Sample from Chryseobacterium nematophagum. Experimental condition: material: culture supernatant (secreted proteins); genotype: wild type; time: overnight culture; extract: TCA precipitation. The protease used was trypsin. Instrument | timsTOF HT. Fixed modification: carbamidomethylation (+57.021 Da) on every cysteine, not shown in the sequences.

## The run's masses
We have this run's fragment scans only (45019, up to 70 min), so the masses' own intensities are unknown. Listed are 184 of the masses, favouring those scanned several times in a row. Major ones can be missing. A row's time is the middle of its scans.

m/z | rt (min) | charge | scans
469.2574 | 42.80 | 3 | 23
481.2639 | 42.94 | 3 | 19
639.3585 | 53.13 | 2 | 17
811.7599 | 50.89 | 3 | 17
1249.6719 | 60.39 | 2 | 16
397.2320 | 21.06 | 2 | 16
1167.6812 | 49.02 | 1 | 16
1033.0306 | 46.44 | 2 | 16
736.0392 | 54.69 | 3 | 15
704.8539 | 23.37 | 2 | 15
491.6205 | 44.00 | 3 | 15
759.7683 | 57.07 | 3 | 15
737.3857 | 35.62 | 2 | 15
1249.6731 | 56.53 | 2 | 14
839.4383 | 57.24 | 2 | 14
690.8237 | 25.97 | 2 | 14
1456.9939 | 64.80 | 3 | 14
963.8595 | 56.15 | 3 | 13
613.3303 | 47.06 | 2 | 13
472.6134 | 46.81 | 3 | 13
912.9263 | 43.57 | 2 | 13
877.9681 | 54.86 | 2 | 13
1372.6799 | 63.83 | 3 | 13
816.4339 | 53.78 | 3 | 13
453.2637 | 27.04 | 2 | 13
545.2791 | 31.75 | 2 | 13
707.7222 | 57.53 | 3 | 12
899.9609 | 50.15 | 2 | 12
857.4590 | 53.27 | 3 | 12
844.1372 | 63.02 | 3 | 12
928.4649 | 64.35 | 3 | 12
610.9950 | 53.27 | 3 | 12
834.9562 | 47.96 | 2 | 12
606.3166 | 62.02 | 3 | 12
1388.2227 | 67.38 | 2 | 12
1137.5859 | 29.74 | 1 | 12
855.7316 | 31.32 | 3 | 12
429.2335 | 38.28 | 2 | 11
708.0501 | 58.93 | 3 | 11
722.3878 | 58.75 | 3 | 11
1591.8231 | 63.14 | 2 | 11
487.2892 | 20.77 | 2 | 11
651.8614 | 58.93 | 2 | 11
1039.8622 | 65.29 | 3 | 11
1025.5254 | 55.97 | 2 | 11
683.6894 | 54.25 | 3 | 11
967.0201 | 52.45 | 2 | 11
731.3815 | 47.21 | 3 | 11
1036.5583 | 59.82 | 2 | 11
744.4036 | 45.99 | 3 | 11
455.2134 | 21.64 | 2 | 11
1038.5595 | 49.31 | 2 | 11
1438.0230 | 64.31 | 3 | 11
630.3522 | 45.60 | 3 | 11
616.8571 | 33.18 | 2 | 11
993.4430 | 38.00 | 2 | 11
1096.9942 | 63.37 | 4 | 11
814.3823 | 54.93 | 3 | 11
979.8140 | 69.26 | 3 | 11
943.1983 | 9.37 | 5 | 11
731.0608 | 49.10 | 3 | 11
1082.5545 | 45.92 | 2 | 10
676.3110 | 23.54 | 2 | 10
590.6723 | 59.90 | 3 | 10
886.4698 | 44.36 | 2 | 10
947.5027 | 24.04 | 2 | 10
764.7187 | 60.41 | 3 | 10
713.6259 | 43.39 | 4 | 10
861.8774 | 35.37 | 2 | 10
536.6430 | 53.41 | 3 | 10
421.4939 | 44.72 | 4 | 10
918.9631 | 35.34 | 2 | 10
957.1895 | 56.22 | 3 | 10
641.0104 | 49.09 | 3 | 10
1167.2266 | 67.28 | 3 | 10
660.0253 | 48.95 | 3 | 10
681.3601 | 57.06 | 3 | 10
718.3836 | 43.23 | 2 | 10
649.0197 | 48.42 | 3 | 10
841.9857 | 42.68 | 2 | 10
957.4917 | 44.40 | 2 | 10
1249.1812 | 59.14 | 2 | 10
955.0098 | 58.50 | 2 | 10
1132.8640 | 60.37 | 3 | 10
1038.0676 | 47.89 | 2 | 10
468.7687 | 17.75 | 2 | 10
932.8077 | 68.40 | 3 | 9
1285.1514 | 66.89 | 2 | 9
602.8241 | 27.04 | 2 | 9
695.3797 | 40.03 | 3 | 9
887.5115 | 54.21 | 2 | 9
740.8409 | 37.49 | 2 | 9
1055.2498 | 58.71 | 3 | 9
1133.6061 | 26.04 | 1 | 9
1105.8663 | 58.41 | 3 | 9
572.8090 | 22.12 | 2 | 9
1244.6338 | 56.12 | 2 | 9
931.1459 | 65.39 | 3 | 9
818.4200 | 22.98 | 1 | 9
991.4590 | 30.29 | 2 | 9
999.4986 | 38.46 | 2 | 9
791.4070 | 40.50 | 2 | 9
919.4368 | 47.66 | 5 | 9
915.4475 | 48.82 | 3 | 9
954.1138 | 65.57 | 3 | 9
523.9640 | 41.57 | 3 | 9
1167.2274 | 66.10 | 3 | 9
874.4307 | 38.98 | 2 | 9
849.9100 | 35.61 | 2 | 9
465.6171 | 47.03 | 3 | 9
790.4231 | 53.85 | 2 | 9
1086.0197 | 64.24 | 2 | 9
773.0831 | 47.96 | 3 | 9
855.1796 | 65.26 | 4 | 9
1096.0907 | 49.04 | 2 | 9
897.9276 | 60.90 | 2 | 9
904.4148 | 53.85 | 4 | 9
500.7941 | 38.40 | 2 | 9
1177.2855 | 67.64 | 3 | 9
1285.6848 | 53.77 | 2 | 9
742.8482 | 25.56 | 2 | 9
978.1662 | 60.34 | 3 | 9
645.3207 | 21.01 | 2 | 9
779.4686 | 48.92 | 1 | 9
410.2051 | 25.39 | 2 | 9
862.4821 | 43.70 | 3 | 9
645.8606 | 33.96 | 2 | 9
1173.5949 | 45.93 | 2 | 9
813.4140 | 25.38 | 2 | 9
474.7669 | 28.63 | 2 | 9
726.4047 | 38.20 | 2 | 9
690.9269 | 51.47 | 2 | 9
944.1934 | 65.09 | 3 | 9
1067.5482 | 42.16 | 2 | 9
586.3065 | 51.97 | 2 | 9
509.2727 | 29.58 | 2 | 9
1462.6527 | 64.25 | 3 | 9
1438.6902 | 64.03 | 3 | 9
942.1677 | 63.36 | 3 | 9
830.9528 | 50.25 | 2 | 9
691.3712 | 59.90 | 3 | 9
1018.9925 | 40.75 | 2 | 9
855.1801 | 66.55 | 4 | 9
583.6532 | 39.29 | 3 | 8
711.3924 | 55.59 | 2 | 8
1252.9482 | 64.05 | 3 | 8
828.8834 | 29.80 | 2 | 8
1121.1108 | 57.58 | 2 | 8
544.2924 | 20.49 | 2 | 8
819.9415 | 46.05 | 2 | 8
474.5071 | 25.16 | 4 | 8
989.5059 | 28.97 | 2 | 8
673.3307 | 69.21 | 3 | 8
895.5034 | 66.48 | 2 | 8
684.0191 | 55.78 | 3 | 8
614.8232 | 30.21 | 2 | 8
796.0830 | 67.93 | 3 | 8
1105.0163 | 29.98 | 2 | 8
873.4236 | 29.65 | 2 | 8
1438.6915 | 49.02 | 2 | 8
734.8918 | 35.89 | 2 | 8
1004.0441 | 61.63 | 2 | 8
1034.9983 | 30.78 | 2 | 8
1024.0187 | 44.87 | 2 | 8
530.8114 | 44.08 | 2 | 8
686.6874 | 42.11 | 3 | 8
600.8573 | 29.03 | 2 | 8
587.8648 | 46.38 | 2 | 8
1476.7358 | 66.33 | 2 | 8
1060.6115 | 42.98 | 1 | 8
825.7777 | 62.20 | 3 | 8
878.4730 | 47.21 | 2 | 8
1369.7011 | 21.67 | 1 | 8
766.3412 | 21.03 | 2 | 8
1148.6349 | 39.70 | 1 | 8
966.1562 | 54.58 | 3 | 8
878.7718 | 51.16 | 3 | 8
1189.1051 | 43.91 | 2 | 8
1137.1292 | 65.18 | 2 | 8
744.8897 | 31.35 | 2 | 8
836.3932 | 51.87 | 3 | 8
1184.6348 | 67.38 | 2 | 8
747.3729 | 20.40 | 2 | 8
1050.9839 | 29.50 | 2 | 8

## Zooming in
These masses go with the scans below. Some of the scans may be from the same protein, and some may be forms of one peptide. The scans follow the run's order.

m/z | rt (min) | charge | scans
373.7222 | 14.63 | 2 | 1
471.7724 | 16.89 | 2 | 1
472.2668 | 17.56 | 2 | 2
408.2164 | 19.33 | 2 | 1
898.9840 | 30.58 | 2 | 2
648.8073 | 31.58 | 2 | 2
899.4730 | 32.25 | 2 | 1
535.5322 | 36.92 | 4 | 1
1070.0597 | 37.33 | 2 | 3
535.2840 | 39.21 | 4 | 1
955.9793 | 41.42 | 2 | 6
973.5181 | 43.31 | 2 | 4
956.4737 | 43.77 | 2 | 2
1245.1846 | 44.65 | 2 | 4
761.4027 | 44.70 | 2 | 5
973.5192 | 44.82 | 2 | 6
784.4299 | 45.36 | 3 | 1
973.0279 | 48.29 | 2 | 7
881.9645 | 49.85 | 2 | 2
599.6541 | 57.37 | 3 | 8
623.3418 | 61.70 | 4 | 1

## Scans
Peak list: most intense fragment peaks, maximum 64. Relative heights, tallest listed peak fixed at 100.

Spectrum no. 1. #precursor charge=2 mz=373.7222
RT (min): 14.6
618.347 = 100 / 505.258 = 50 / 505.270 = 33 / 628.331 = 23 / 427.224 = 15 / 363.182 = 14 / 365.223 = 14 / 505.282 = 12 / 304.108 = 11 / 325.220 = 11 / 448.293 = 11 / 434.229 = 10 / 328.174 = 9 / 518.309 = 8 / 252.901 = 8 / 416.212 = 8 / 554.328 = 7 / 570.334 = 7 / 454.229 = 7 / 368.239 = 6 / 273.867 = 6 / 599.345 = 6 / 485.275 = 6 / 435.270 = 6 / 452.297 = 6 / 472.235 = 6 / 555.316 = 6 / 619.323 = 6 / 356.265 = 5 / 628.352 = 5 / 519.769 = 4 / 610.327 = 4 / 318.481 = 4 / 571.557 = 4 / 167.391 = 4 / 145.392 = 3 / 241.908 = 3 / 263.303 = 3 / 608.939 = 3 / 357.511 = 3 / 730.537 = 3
Peptide: KLAASEK
Estimated probability: 95%
Lower-ranked matches: nothing close
Annotated peaks: y3 (363.182); y4-18 (416.212); y4 (434.229); y5 (505.258); y6 (618.347)

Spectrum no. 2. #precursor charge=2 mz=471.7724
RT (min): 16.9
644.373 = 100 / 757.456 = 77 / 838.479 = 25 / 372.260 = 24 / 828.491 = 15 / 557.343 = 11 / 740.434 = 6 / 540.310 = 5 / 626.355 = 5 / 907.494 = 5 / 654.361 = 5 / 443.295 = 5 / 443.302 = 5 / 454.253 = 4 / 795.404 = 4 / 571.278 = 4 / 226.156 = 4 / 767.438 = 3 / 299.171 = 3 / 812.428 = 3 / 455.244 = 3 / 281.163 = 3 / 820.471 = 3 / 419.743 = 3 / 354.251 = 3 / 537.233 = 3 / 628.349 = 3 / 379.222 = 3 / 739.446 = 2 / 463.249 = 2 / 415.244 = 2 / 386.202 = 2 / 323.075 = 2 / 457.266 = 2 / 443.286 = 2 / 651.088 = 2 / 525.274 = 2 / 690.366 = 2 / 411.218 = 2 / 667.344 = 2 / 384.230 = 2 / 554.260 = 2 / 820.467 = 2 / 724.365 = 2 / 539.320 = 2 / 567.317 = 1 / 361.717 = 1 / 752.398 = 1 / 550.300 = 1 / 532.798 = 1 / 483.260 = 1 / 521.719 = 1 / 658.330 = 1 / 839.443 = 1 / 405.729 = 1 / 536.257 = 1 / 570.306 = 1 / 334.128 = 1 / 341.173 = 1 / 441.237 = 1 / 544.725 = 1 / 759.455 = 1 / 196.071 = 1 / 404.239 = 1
Peptide: NALSNAPKK
Estimated probability: 99%
Lower-ranked matches: nothing close
Annotated peaks: internal PK (226.156); b3-18 (281.163); b3 (299.171); y3-18 (354.251); y3 (372.260); b4 (386.202); y4 (443.295); y5-17 (540.310); b6-17 (554.260); y5 (557.343); b6 (571.278); y6-18 (626.355); y6 (644.373); y7-18 (739.446); y7-17 (740.434); y7 (757.456); y8 (828.491)

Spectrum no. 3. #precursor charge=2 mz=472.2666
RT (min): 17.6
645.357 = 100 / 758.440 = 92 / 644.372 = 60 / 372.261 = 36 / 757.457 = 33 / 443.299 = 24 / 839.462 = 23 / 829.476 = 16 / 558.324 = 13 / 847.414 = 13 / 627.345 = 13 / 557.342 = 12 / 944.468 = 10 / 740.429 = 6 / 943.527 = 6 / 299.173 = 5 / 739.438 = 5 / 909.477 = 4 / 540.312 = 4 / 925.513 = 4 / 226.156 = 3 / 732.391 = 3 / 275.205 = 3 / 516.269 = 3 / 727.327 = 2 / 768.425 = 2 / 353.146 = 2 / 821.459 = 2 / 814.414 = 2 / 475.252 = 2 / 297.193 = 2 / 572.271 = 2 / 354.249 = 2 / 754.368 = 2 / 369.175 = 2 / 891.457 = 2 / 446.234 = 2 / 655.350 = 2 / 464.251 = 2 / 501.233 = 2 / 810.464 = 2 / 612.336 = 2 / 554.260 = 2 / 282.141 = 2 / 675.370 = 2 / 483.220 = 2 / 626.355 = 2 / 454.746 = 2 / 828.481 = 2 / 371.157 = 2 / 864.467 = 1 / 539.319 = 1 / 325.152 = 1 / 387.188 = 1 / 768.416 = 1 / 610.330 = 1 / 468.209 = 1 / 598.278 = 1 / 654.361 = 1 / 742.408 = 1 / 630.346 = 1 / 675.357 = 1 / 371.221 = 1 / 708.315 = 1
Compared with scan 2, this peptide measures about 0.99 Da heavier. The peaks in common include scan 2's b3, y3 and y4. Moved by the same mass: that scan's b6 to 572.271, y5 to 558.324, y6 to 645.357, y7 to 758.440, y8 to 829.476.
Peptide: NALSN[Deamidated]APKK
Estimated probability: 55%
Lower-ranked matches: N[Deamidated]ALSNAPKK 30%
These differ only in where the modification sits.
Annotated peaks (first sequence): internal PK (226.156); y2 (275.205); b3-17 (282.141); internal APK (297.193); b3 (299.173); y3-18 (354.249); b4-17 (369.175); internal SN[Deamidated]AP (371.157); y3 (372.261); internal ALSN[Deamidated] (387.188); y4 (443.299); b5-18 (483.220); b5 (501.233); b6-18 (554.260); y5 (558.324); b6 (572.271); y6-18 (627.345); y6 (645.357); y7-18 (740.429); y7 (758.440); y8 (829.476); precursor (943.527)

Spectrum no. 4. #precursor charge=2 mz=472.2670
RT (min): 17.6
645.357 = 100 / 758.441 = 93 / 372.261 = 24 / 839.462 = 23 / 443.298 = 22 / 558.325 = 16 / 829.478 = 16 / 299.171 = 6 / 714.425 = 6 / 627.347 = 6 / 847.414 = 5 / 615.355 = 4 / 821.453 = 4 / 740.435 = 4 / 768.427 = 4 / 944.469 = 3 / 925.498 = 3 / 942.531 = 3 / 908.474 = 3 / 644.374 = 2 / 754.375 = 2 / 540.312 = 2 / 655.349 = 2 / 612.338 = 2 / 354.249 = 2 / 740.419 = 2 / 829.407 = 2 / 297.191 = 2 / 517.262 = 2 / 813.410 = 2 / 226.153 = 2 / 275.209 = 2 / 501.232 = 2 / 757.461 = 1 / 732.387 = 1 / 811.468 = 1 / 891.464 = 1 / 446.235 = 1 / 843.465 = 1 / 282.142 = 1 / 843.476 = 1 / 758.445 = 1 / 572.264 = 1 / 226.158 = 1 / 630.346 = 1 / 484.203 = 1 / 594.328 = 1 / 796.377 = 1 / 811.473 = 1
Against scan 2, the neutral mass is about 0.99 Da heavier. Shared peaks include scan 2's b3, y3 and y4. Moved by the same mass: scan 2's b6 to 572.264, y5 to 558.325, y6 to 645.357, y7 to 758.441, y8 to 829.478.
Peptide: NALSN[Deamidated]APKK
Estimated probability: 99%
Lower-ranked matches: nothing close
Annotated peaks: y2 (275.209); b3-17 (282.142); internal APK (297.191); b3 (299.171); y3-18 (354.249); y3 (372.261); y4 (443.298); b5-17 (484.203); b5 (501.232); y5 (558.325); b6 (572.264); y6-18 (627.347); y6 (645.357); y7-18 (740.435); y7 (758.441); y8-18 (811.468); y8 (829.478)

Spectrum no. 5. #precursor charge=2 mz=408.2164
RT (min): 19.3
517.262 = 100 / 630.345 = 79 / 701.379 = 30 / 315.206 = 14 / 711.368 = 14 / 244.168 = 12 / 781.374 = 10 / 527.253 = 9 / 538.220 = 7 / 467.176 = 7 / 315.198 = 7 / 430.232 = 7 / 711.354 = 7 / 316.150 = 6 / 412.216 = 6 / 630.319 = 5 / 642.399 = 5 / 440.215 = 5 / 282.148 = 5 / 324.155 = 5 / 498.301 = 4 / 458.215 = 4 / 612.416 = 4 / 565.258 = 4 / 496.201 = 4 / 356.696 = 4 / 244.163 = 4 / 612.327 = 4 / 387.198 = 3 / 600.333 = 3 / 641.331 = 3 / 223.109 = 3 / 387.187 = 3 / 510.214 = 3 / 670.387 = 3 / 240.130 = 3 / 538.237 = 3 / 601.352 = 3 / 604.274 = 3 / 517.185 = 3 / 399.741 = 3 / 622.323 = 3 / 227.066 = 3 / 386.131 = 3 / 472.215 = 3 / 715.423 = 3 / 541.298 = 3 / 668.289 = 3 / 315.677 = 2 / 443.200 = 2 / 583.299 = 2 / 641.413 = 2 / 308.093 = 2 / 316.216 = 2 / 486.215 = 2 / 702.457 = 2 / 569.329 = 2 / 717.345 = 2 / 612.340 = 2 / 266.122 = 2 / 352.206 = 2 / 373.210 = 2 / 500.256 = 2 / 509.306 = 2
Relative to scan 4, the neutral mass is about 128.10 Da lighter. Shifted by that mass: that scan's y5 to 430.232 (y4 here), y6 to 517.262 (y5 here), y7 to 630.345 (y6 here), y8 to 701.379 (y7 here).
Peptide: NALSN[Deamidated]APK
Estimated probability: 99%
Lower-ranked matches: nothing close
Annotated peaks: y2 (244.168); b3-17 (282.148); y3 (315.206); y6(2+) (315.677); internal LSN[Deamidated] (316.150); internal ALSN[Deamidated] (387.187); y4-18 (412.216); y4 (430.232); y5 (517.262); y6-18 (612.340); y6 (630.345); y7 (701.379)

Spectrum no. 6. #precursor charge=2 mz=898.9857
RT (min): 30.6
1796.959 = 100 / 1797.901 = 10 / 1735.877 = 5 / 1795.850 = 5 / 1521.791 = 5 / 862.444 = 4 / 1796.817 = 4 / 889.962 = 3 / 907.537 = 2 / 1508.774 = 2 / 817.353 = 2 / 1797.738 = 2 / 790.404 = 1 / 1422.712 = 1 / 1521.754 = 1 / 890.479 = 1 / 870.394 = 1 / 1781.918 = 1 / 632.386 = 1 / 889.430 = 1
Peptide: FKVKENSNFTAELAAK
Estimated probability: 90%
Lower-ranked matches: nothing close
Annotated peaks: b5 (632.386); b14(2+) (790.404); precursor-18(2+) (889.962); precursor-17(2+) (890.479); y13 (1422.712); b13 (1508.774); y14 (1521.791); precursor (1796.959)

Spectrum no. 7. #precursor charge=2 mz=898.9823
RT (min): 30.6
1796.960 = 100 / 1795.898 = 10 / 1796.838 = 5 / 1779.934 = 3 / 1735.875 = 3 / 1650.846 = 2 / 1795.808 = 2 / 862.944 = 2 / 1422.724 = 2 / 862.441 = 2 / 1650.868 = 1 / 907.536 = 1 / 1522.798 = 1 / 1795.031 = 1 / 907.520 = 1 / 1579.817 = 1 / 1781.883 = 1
Peptide: FKVKENSNFTAELAAK
Estimated probability: 60%
Lower-ranked matches: nothing close
Annotated peaks: y13 (1422.724); b14 (1579.817); b15 (1650.846); precursor (1796.960)

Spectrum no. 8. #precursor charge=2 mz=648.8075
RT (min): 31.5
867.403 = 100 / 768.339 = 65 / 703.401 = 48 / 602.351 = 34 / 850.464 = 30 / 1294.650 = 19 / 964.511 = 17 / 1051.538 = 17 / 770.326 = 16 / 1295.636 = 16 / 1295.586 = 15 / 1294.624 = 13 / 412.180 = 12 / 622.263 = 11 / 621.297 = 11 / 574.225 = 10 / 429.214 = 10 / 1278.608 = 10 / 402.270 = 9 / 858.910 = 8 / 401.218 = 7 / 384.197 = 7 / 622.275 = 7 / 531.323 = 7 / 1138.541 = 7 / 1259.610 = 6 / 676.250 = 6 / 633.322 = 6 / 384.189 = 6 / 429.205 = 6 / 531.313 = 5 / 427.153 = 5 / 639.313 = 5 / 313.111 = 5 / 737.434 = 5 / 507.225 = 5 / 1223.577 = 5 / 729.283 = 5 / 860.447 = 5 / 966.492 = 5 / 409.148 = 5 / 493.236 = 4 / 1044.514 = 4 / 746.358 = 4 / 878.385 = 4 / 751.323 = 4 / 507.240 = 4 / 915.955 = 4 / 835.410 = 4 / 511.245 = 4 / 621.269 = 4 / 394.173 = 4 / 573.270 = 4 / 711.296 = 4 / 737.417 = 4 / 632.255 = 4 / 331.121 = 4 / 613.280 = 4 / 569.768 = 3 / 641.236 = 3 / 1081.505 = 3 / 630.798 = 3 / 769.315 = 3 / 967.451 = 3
Peptide: EN[Deamidated]SNFTAELAAK with an M+1 precursor
Estimated probability: 75%
Lower-ranked matches: nothing close
Annotated peaks: y4 (402.270); y5 (531.313); y6 (602.351); b6-18 (676.250); y7 (703.401); y8 (850.464); y9 (964.511); y10 (1051.538)

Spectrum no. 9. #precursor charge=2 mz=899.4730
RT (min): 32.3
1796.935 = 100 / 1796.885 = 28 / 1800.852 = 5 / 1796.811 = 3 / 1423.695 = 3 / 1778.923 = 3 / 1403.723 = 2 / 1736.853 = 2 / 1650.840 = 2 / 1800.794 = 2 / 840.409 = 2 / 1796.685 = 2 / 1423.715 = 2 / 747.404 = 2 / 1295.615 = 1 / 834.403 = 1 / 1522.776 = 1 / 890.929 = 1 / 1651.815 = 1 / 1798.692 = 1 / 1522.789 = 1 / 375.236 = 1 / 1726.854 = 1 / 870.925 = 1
Peptide: FKVKEN[Deamidated]SNFTAELAAK
Estimated probability: 85%
Lower-ranked matches: nothing close
Annotated peaks: b3 (375.236); b6 (747.404); y12 (1295.615); y13 (1423.715); y14 (1522.776); y15 (1650.840); b15 (1651.815)

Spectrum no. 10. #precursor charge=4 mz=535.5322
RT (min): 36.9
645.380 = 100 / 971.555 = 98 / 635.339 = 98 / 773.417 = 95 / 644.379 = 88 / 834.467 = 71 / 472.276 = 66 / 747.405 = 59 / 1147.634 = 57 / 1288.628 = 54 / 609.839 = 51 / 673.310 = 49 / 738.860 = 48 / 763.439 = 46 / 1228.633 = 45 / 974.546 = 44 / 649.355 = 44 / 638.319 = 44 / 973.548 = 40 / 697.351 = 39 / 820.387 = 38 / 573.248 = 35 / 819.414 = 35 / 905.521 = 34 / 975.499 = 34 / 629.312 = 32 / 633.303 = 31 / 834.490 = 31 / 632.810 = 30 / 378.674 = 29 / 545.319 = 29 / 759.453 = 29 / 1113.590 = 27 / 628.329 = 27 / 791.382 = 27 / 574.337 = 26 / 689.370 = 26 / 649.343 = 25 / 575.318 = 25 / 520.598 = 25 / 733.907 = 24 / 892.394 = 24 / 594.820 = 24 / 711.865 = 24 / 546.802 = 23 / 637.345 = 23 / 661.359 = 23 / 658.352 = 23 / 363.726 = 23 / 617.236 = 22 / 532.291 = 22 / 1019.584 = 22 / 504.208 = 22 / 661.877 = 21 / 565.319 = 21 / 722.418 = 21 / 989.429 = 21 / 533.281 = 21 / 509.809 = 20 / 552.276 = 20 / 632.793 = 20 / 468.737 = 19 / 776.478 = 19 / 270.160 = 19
Peptide: VKENSN[Deamidated]FTAELAAKYPDIK
Estimated probability: 55%
Lower-ranked matches: VKEN[Deamidated]SNFTAELAAKYPDIK 35%
These differ only in where the modification sits.
Annotated peaks (first sequence): y4 (472.276); y9(2+) (509.809); y10-18(2+) (565.319); y11(2+) (609.839); y5 (635.339); b6 (673.310); y13(2+) (733.907); y6 (763.439); b7 (820.387); y7 (834.467); y8 (905.521); y10 (1147.634); b12-17 (1288.628)

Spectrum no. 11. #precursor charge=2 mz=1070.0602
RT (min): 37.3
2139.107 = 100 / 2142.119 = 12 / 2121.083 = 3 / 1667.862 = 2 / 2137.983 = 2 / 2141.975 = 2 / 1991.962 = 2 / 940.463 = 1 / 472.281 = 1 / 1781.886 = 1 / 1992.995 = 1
Peptide: VKEN[Deamidated]SNFTAELAAKYPDIK
Estimated probability: 35%
Lower-ranked matches: VKENSNFTAELAAKYPDIK with an M+1 precursor 15%
Deamidation and a 13C precursor both add about 1 Da.
Annotated peaks (first sequence): y4 (472.281); b17(2+) (940.463); y15 (1667.862); b18 (1992.995); precursor (2139.107)

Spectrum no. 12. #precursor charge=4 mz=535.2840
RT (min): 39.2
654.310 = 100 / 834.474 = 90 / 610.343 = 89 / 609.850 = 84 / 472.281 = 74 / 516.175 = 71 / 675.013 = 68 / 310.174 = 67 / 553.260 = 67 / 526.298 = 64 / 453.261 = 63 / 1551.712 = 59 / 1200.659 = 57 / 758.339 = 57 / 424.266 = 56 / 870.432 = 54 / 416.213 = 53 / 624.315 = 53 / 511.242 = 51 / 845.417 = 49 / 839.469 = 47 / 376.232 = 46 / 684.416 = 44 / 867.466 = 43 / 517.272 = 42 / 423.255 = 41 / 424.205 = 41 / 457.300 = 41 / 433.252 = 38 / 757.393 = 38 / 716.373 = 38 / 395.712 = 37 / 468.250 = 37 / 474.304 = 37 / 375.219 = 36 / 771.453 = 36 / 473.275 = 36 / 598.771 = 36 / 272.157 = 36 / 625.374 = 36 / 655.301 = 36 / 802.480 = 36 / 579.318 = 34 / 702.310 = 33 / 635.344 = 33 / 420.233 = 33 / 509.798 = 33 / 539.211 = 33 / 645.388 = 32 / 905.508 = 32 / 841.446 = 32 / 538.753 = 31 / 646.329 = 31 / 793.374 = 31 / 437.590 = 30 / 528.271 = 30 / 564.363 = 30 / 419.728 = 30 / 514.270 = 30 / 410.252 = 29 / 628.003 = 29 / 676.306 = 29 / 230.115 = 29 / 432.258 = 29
Peptide: VKENSNFTAELAAKYPDIK
Estimated probability: 90%
Lower-ranked matches: nothing close
Annotated peaks: y3 (375.219); y8(2+) (453.261); y4 (472.281); y9(2+) (509.798); y11(2+) (609.850); y5 (635.344); b6-18 (654.310); b6-17 (655.301); y7 (834.474); y8 (905.508); y11-18 (1200.659)

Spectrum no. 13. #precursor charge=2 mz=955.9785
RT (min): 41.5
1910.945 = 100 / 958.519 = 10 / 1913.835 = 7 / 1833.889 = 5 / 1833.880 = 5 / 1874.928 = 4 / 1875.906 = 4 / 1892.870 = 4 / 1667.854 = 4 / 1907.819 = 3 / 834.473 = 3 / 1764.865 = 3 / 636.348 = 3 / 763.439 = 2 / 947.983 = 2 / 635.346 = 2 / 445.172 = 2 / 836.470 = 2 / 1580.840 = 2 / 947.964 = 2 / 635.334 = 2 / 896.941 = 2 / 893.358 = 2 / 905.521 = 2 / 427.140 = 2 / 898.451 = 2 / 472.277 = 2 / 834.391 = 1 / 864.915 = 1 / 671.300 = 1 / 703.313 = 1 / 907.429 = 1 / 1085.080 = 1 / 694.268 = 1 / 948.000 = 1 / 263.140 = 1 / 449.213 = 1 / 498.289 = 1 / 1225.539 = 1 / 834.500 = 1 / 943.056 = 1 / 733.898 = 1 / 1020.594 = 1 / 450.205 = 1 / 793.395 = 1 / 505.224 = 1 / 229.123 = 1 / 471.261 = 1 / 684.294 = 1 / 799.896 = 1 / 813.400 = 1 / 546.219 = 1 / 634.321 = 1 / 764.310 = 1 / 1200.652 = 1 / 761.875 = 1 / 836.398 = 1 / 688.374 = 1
Compared with scan 12, the neutral mass is about 227.16 Da lighter. Shared peaks include scan 12's y4, y5, y7 and y8.
Peptide: ENSNFTAELAAKYPDIK
Estimated probability: 90%
Lower-ranked matches: nothing close
Annotated peaks: b4 (445.172); y4 (472.277); y5 (635.346); y13(2+) (733.898); y6 (763.439); b7 (764.310); y7 (834.473); b8 (893.358); y8 (905.521); y11-18 (1200.652); y14 (1580.840); y15 (1667.854); b16 (1764.865); precursor (1910.945)

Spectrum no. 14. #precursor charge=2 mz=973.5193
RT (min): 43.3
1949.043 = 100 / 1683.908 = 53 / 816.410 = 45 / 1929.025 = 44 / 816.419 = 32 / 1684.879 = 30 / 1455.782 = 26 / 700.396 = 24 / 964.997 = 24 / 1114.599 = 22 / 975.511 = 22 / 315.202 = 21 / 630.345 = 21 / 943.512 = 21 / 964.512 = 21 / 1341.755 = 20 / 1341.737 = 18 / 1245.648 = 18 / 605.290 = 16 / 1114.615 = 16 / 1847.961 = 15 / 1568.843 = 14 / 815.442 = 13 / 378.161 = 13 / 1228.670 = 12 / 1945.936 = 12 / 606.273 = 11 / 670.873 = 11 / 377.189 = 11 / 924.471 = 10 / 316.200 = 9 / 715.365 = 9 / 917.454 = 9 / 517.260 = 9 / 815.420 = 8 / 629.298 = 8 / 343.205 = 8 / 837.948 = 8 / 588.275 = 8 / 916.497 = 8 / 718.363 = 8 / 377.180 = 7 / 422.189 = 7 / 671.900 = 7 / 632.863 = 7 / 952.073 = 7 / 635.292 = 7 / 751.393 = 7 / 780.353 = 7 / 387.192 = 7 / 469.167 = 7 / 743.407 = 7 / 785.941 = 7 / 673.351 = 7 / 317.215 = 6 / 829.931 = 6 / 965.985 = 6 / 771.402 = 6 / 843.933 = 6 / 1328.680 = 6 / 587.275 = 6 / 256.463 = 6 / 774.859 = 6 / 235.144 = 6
Compared with scan 5, the neutral mass is about 1130.61 Da heavier. Recurring here: scan 5's y3, y5 and y6.
Peptide: VYNLDIN[Deamidated]GLKNALSN[Deamidated]APK
Estimated probability: 55%
Lower-ranked matches: VYNLDINGLKN[Deamidated]ALSN[Deamidated]APK 10%
These differ only in where the modification sits.
Annotated peaks (first sequence): a2 (235.144); y3 (315.202); b3 (377.180); y5 (517.260); b5-18 (587.275); b5-17 (588.275); b5 (605.290); y6 (630.345); b6 (718.363); y8 (815.420); b15(2+) (816.419); y9 (943.512); precursor-18(2+) (964.512); precursor-17(2+) (964.997); y12 (1228.670); b11 (1245.648); y13 (1341.737); y16 (1683.908); b16-18 (1684.879)

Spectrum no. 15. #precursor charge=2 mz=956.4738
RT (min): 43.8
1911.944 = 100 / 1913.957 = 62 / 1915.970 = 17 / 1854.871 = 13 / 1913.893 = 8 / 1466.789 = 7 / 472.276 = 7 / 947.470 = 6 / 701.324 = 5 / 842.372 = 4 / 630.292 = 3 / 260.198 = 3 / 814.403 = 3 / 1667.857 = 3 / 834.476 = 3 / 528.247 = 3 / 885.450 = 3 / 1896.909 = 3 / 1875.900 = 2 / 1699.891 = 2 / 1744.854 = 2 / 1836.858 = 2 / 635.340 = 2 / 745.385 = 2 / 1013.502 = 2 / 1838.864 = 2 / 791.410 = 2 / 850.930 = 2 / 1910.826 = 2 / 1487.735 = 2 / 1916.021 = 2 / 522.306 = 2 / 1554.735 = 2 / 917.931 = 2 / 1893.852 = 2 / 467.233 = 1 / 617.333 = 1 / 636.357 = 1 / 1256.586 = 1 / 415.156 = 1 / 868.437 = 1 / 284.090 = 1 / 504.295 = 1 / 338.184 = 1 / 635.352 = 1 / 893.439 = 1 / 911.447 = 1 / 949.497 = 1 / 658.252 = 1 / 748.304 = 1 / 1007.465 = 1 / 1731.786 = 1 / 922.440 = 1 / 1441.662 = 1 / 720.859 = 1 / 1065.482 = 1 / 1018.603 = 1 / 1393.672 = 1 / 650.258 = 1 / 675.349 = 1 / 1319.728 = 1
Compared with scan 13, this peptide measures about 0.99 Da heavier. The peaks in common include that scan's y4, y5 and y7.
Peptide: ENSN[Deamidated]FTAELAAKYPDIK
Estimated probability: 65%
Lower-ranked matches: EN[Deamidated]SNFTAELAAKYPDIK 20%; ENSNFTAELAAKYPDIK with an M+1 precursor 5%
Annotated peaks (first sequence): y2 (260.198); y4 (472.276); y5-18 (617.333); b12-18(2+) (630.292); y5 (635.340); y14(2+) (791.410); y7 (834.476); precursor-18(2+) (947.470); y9 (1018.603); y12 (1319.728); y13 (1466.789); precursor (1911.944)

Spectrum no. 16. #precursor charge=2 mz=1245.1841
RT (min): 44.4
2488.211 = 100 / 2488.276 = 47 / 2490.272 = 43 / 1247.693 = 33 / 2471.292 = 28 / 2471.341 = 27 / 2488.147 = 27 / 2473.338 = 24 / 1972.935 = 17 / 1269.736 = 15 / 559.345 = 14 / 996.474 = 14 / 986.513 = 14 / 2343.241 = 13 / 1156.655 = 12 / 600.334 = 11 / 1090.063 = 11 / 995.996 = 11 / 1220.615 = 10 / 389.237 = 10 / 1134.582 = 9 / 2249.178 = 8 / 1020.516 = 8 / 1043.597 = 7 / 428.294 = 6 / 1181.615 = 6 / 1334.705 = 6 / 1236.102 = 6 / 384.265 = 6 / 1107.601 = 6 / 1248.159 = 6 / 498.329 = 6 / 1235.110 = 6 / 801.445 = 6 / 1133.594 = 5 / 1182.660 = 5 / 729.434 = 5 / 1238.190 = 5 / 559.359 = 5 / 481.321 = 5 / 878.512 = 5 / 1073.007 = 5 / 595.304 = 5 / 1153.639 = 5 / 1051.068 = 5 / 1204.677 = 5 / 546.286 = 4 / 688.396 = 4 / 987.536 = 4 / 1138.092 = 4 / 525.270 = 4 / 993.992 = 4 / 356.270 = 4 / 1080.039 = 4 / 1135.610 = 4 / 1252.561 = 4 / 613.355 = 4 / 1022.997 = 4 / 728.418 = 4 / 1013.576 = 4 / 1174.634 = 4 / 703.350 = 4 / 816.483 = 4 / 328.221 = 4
Peptide: KLAASEKSEVIISFPNSEGILEK
Estimated probability: 99%
Lower-ranked matches: nothing close
Annotated peaks: b4 (384.265); y3 (389.237); y5 (559.345); b6 (600.334); y6 (688.396); b7 (728.418); y9 (986.513); b20(2+) (1051.068); b21(2+) (1107.601); y10 (1133.594); b11 (1156.655); y11 (1220.615); b12 (1269.736); b22 (2343.241)

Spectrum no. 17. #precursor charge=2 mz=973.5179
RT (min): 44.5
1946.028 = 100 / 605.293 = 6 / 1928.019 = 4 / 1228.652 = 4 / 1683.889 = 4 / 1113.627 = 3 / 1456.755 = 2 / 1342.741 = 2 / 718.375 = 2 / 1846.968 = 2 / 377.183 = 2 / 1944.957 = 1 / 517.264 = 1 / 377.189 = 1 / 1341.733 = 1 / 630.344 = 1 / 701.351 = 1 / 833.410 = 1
Peptide: VYNLDIN[Deamidated]GLKNALSN[Deamidated]APK
Estimated probability: 98%
Lower-ranked matches: nothing close
Annotated peaks: b3 (377.183); y5 (517.264); b5 (605.293); y6 (630.344); b6-17 (701.351); b6 (718.375); b7 (833.410); y11 (1113.627); y12 (1228.652); y13 (1341.733); y14 (1456.755); y16 (1683.889); y17 (1846.968); precursor (1946.028)

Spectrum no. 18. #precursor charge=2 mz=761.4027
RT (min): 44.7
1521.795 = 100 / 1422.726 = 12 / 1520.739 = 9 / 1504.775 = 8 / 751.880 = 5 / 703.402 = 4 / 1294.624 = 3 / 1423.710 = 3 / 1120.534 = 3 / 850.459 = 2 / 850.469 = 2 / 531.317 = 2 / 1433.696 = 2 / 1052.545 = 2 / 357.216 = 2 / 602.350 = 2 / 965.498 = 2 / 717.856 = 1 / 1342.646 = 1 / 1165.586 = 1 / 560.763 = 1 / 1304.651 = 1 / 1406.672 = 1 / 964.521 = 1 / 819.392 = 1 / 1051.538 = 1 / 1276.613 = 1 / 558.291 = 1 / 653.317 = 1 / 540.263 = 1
Peptide: VKENSNFTAELAAK
Estimated probability: 99%
Lower-ranked matches: nothing close
Annotated peaks: b3 (357.216); y5 (531.317); b5 (558.291); b10(2+) (560.763); y6 (602.350); y7 (703.402); b7 (819.392); y8 (850.469); y9 (964.521); y10 (1051.538); b10 (1120.534); y11 (1165.586); y12-18 (1276.613); y12 (1294.624); b12 (1304.651); y13 (1422.726); precursor (1521.795)

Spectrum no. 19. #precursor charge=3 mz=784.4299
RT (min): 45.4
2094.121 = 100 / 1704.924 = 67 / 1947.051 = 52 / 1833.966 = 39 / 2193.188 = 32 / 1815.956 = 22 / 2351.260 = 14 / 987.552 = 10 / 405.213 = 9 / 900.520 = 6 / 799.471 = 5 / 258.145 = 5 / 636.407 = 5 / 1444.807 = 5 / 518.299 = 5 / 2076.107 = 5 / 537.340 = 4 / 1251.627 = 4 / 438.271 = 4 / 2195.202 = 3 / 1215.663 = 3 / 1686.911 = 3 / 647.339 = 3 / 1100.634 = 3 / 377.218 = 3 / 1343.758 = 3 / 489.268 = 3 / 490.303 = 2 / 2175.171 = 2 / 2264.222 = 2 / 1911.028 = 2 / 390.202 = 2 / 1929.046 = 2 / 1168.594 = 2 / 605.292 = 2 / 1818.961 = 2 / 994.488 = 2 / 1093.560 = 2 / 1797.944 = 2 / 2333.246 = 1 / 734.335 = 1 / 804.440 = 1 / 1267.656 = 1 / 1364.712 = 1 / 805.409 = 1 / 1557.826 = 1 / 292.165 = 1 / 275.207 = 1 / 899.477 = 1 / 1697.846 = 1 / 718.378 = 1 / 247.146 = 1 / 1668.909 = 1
Peptide: SAVFIEPYTKDLSTYVVYKK
Estimated probability: 99%
Lower-ranked matches: nothing close
Annotated peaks: internal VF (247.146); b3 (258.145); y2 (275.207); internal YK (292.165); a4 (377.218); internal FIE (390.202); b4 (405.213); y3 (438.271); internal VFIE (489.268); a5 (490.303); b5 (518.299); y4 (537.340); internal PYTKD (605.292); y5 (636.407); b6 (647.339); internal PYTKDL (718.378); y6 (799.471); y13(2+) (804.440); y7 (900.520); y8 (987.552); y9 (1100.634); y10 (1215.663); b11 (1251.627); y11 (1343.758); b12 (1364.712); y12 (1444.807); y14-18 (1686.911); b15-18 (1697.846); y14 (1704.924); y15-18 (1815.956); y15 (1833.966); y16-18 (1929.046); y16 (1947.051); y17-18 (2076.107); y17 (2094.121); y18-18 (2175.171); y18 (2193.188); y19 (2264.222); precursor (2351.260)

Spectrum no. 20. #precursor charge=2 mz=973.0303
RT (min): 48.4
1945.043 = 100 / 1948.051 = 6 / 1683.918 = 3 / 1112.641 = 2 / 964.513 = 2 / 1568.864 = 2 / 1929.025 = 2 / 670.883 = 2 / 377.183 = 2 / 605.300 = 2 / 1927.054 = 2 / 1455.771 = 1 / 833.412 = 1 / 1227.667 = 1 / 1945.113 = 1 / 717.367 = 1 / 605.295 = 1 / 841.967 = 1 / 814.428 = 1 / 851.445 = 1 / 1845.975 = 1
Against scan 17, this peptide measures about 0.98 Da lighter. The peaks in common include that scan's b3, b5 and b7. Moved by the same mass: that scan's y11 to 1112.641, y12 to 1227.667, y14 to 1455.771, y17 to 1845.975.
Peptide: VYNLDIN[Deamidated]GLKNALSNAPK
Estimated probability: 90%
Lower-ranked matches: nothing close
Annotated peaks: b3 (377.183); b5 (605.295); y13(2+) (670.883); b7 (833.412); y16(2+) (841.967); b16(2+) (851.445); precursor-17(2+) (964.513); y11 (1112.641); y12 (1227.667); y14 (1455.771); y15 (1568.864); y17 (1845.975); precursor (1945.043)

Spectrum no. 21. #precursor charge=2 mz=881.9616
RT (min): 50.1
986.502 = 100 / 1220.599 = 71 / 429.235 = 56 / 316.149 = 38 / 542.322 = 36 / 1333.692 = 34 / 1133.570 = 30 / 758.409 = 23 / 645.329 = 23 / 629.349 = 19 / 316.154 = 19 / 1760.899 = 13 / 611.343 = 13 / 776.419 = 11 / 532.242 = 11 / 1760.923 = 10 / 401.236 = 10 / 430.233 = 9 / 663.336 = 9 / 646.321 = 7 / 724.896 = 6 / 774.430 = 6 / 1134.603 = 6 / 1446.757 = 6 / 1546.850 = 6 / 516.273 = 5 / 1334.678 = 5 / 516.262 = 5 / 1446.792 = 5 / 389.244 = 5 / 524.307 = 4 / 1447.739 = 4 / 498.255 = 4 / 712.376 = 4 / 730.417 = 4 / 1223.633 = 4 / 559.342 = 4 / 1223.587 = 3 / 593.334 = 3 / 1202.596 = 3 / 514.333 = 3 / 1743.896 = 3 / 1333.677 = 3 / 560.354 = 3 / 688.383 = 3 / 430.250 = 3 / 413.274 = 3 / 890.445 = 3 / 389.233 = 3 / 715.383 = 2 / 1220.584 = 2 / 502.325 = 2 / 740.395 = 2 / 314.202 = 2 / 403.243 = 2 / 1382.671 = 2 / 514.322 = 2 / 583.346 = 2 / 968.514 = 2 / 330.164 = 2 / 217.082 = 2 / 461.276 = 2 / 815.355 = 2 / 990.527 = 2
Peptide: SEVIISFPNSEGILEK with an M+1 precursor
Estimated probability: 90%
Lower-ranked matches: nothing close
Annotated peaks: b2 (217.082); b3 (316.149); y3 (389.244); a4 (401.236); internal VIIS (413.274); b4 (429.235); internal IISF (461.276); y4 (502.325); a5 (514.322); b5-18 (524.307); b5 (542.322); y5 (559.342); b6-18 (611.343); b6 (629.349); y6 (688.383); y13-17(2+) (715.383); b7-18 (758.409); b7 (776.419); y9-18 (968.514); y9 (986.502); y10 (1133.570); y11-18 (1202.596); y11 (1220.599); y12 (1333.692); y13 (1446.792)

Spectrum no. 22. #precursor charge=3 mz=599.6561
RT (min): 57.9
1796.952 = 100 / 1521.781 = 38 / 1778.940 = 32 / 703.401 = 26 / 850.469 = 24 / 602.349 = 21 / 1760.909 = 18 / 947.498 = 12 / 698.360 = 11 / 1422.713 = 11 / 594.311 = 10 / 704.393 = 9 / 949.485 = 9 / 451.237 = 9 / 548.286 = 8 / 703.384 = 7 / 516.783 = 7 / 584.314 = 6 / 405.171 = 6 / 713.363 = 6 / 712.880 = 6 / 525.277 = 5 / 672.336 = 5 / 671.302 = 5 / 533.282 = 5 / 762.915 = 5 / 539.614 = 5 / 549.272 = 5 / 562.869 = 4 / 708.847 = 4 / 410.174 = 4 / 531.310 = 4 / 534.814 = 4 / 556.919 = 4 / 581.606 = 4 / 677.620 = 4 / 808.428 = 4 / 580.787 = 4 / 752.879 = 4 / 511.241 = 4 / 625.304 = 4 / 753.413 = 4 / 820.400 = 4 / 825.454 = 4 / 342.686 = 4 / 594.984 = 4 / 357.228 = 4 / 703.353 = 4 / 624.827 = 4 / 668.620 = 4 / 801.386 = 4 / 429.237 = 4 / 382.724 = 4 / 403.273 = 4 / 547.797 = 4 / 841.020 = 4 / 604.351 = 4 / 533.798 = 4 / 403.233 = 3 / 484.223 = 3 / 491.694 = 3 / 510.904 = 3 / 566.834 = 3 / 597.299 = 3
Relative to scan 18, the neutral mass is about 275.16 Da heavier. Shared peaks include that scan's y5, y6, y7, y8 and y13.
Peptide: FKVKENSNFTAELAAK
Estimated probability: 99%
Lower-ranked matches: nothing close
Annotated peaks: b3-18 (357.228); y5 (531.310); y6 (602.349); b11-18(2+) (624.827); b11-17(2+) (625.304); b12(2+) (698.360); y13-17(2+) (703.353); y7 (703.401); y14-17(2+) (752.879); y15(2+) (825.454); y8 (850.469); b8 (947.498); y13 (1422.713); y14 (1521.781); precursor (1796.952)

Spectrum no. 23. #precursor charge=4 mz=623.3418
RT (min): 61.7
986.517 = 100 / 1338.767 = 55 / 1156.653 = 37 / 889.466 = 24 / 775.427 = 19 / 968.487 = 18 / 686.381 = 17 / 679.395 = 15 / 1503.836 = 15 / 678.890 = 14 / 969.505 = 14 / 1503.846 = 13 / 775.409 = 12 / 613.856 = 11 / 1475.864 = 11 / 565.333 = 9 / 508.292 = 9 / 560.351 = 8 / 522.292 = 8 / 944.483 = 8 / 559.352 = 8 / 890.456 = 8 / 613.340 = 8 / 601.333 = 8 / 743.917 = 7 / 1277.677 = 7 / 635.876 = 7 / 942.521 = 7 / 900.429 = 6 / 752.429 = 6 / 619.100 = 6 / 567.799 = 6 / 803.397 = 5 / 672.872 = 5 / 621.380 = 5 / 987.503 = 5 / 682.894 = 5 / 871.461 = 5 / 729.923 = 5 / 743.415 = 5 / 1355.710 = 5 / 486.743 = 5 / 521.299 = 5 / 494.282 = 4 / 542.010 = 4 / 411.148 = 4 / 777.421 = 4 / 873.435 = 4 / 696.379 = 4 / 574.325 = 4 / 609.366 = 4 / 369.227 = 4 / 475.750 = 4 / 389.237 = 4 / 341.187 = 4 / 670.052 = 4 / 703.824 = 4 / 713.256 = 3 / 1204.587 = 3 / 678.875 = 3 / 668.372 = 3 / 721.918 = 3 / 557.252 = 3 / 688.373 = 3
Peptide: KLAASEKSEVIISFPNSEGILEK with an M+1 precursor
Estimated probability: 90%
Lower-ranked matches: nothing close
Annotated peaks: y3 (389.237); b10(2+) (522.292); y5 (559.352); y5 iso1 (560.351); b17(3+) (601.333); b13(2+) (678.890); b13(2+) iso1 (679.395); b14-18(2+) (743.415); b14-17(2+) (743.917); b14(2+) (752.429); y7 (775.427); y8-18 (871.461); y8 (889.466); y9-17 (969.505); y9 (986.517); b11 (1156.653); b13-18 (1338.767); b14 (1503.846)

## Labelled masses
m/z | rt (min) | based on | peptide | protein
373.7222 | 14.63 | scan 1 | KLAASEK | T9SS C-terminal target domain-containing protein (A0A3M7LD22)
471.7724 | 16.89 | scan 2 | NALSNAPKK | T9SS C-terminal target domain-containing protein (A0A3M7LD22)
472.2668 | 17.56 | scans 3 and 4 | NALSN[Deamidated]APKK | T9SS C-terminal target domain-containing protein (A0A3M7LD22)
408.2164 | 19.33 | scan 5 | NALSN[Deamidated]APK | T9SS C-terminal target domain-containing protein (A0A3M7LD22)
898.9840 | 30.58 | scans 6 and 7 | FKVKENSNFTAELAAK | T9SS C-terminal target domain-containing protein (A0A3M7LD22)
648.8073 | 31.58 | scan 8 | EN[Deamidated]SNFTAELAAK with an M+1 precursor (uncertain) | T9SS C-terminal target domain-containing protein (A0A3M7LD22), if the peptide is right
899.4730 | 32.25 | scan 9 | FKVKEN[Deamidated]SNFTAELAAK | T9SS C-terminal target domain-containing protein (A0A3M7LD22)
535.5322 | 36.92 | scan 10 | VKENSN[Deamidated]FTAELAAKYPDIK (site uncertain) | T9SS C-terminal target domain-containing protein (A0A3M7LD22)
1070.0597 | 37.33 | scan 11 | VKEN[Deamidated]SNFTAELAAKYPDIK (only a guess) | T9SS C-terminal target domain-containing protein (A0A3M7LD22), if the peptide is right
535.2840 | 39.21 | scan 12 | VKENSNFTAELAAKYPDIK | T9SS C-terminal target domain-containing protein (A0A3M7LD22)
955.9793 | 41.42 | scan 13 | ENSNFTAELAAKYPDIK | T9SS C-terminal target domain-containing protein (A0A3M7LD22)
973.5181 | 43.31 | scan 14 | VYNLDIN[Deamidated]GLKNALSN[Deamidated]APK (uncertain) | T9SS C-terminal target domain-containing protein (A0A3M7LD22), if the peptide is right
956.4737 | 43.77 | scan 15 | ENSN[Deamidated]FTAELAAKYPDIK (modification uncertain) | T9SS C-terminal target domain-containing protein (A0A3M7LD22)
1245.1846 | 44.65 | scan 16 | KLAASEKSEVIISFPNSEGILEK | T9SS C-terminal target domain-containing protein (A0A3M7LD22)
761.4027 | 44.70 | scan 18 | VKENSNFTAELAAK | T9SS C-terminal target domain-containing protein (A0A3M7LD22)
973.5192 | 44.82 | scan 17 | VYNLDIN[Deamidated]GLKNALSN[Deamidated]APK | T9SS C-terminal target domain-containing protein (A0A3M7LD22)
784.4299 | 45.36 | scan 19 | SAVFIEPYTKDLSTYVVYKK | T9SS C-terminal target domain-containing protein (A0A3M7LD22)
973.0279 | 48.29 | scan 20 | VYNLDIN[Deamidated]GLKNALSNAPK | T9SS C-terminal target domain-containing protein (A0A3M7LD22)
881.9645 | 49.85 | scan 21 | SEVIISFPNSEGILEK with an M+1 precursor | T9SS C-terminal target domain-containing protein (A0A3M7LD22)
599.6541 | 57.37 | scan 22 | FKVKENSNFTAELAAK | T9SS C-terminal target domain-containing protein (A0A3M7LD22)
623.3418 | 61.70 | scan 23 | KLAASEKSEVIISFPNSEGILEK with an M+1 precursor | T9SS C-terminal target domain-containing protein (A0A3M7LD22)

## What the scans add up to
- Scans 1, 2, 3, 4, 5, 6, 9, 10, 12, 13, 15, 16, 17, 18, 19, 20, 21, 22 and 23: 11 peptides of T9SS C-terminal target domain-containing protein (D1632_11050, A0A3M7LD22). These scans cover residues 48-109 and 142-161 of its 975 residues. Scans 7, 8, 11 and 14 may belong here too.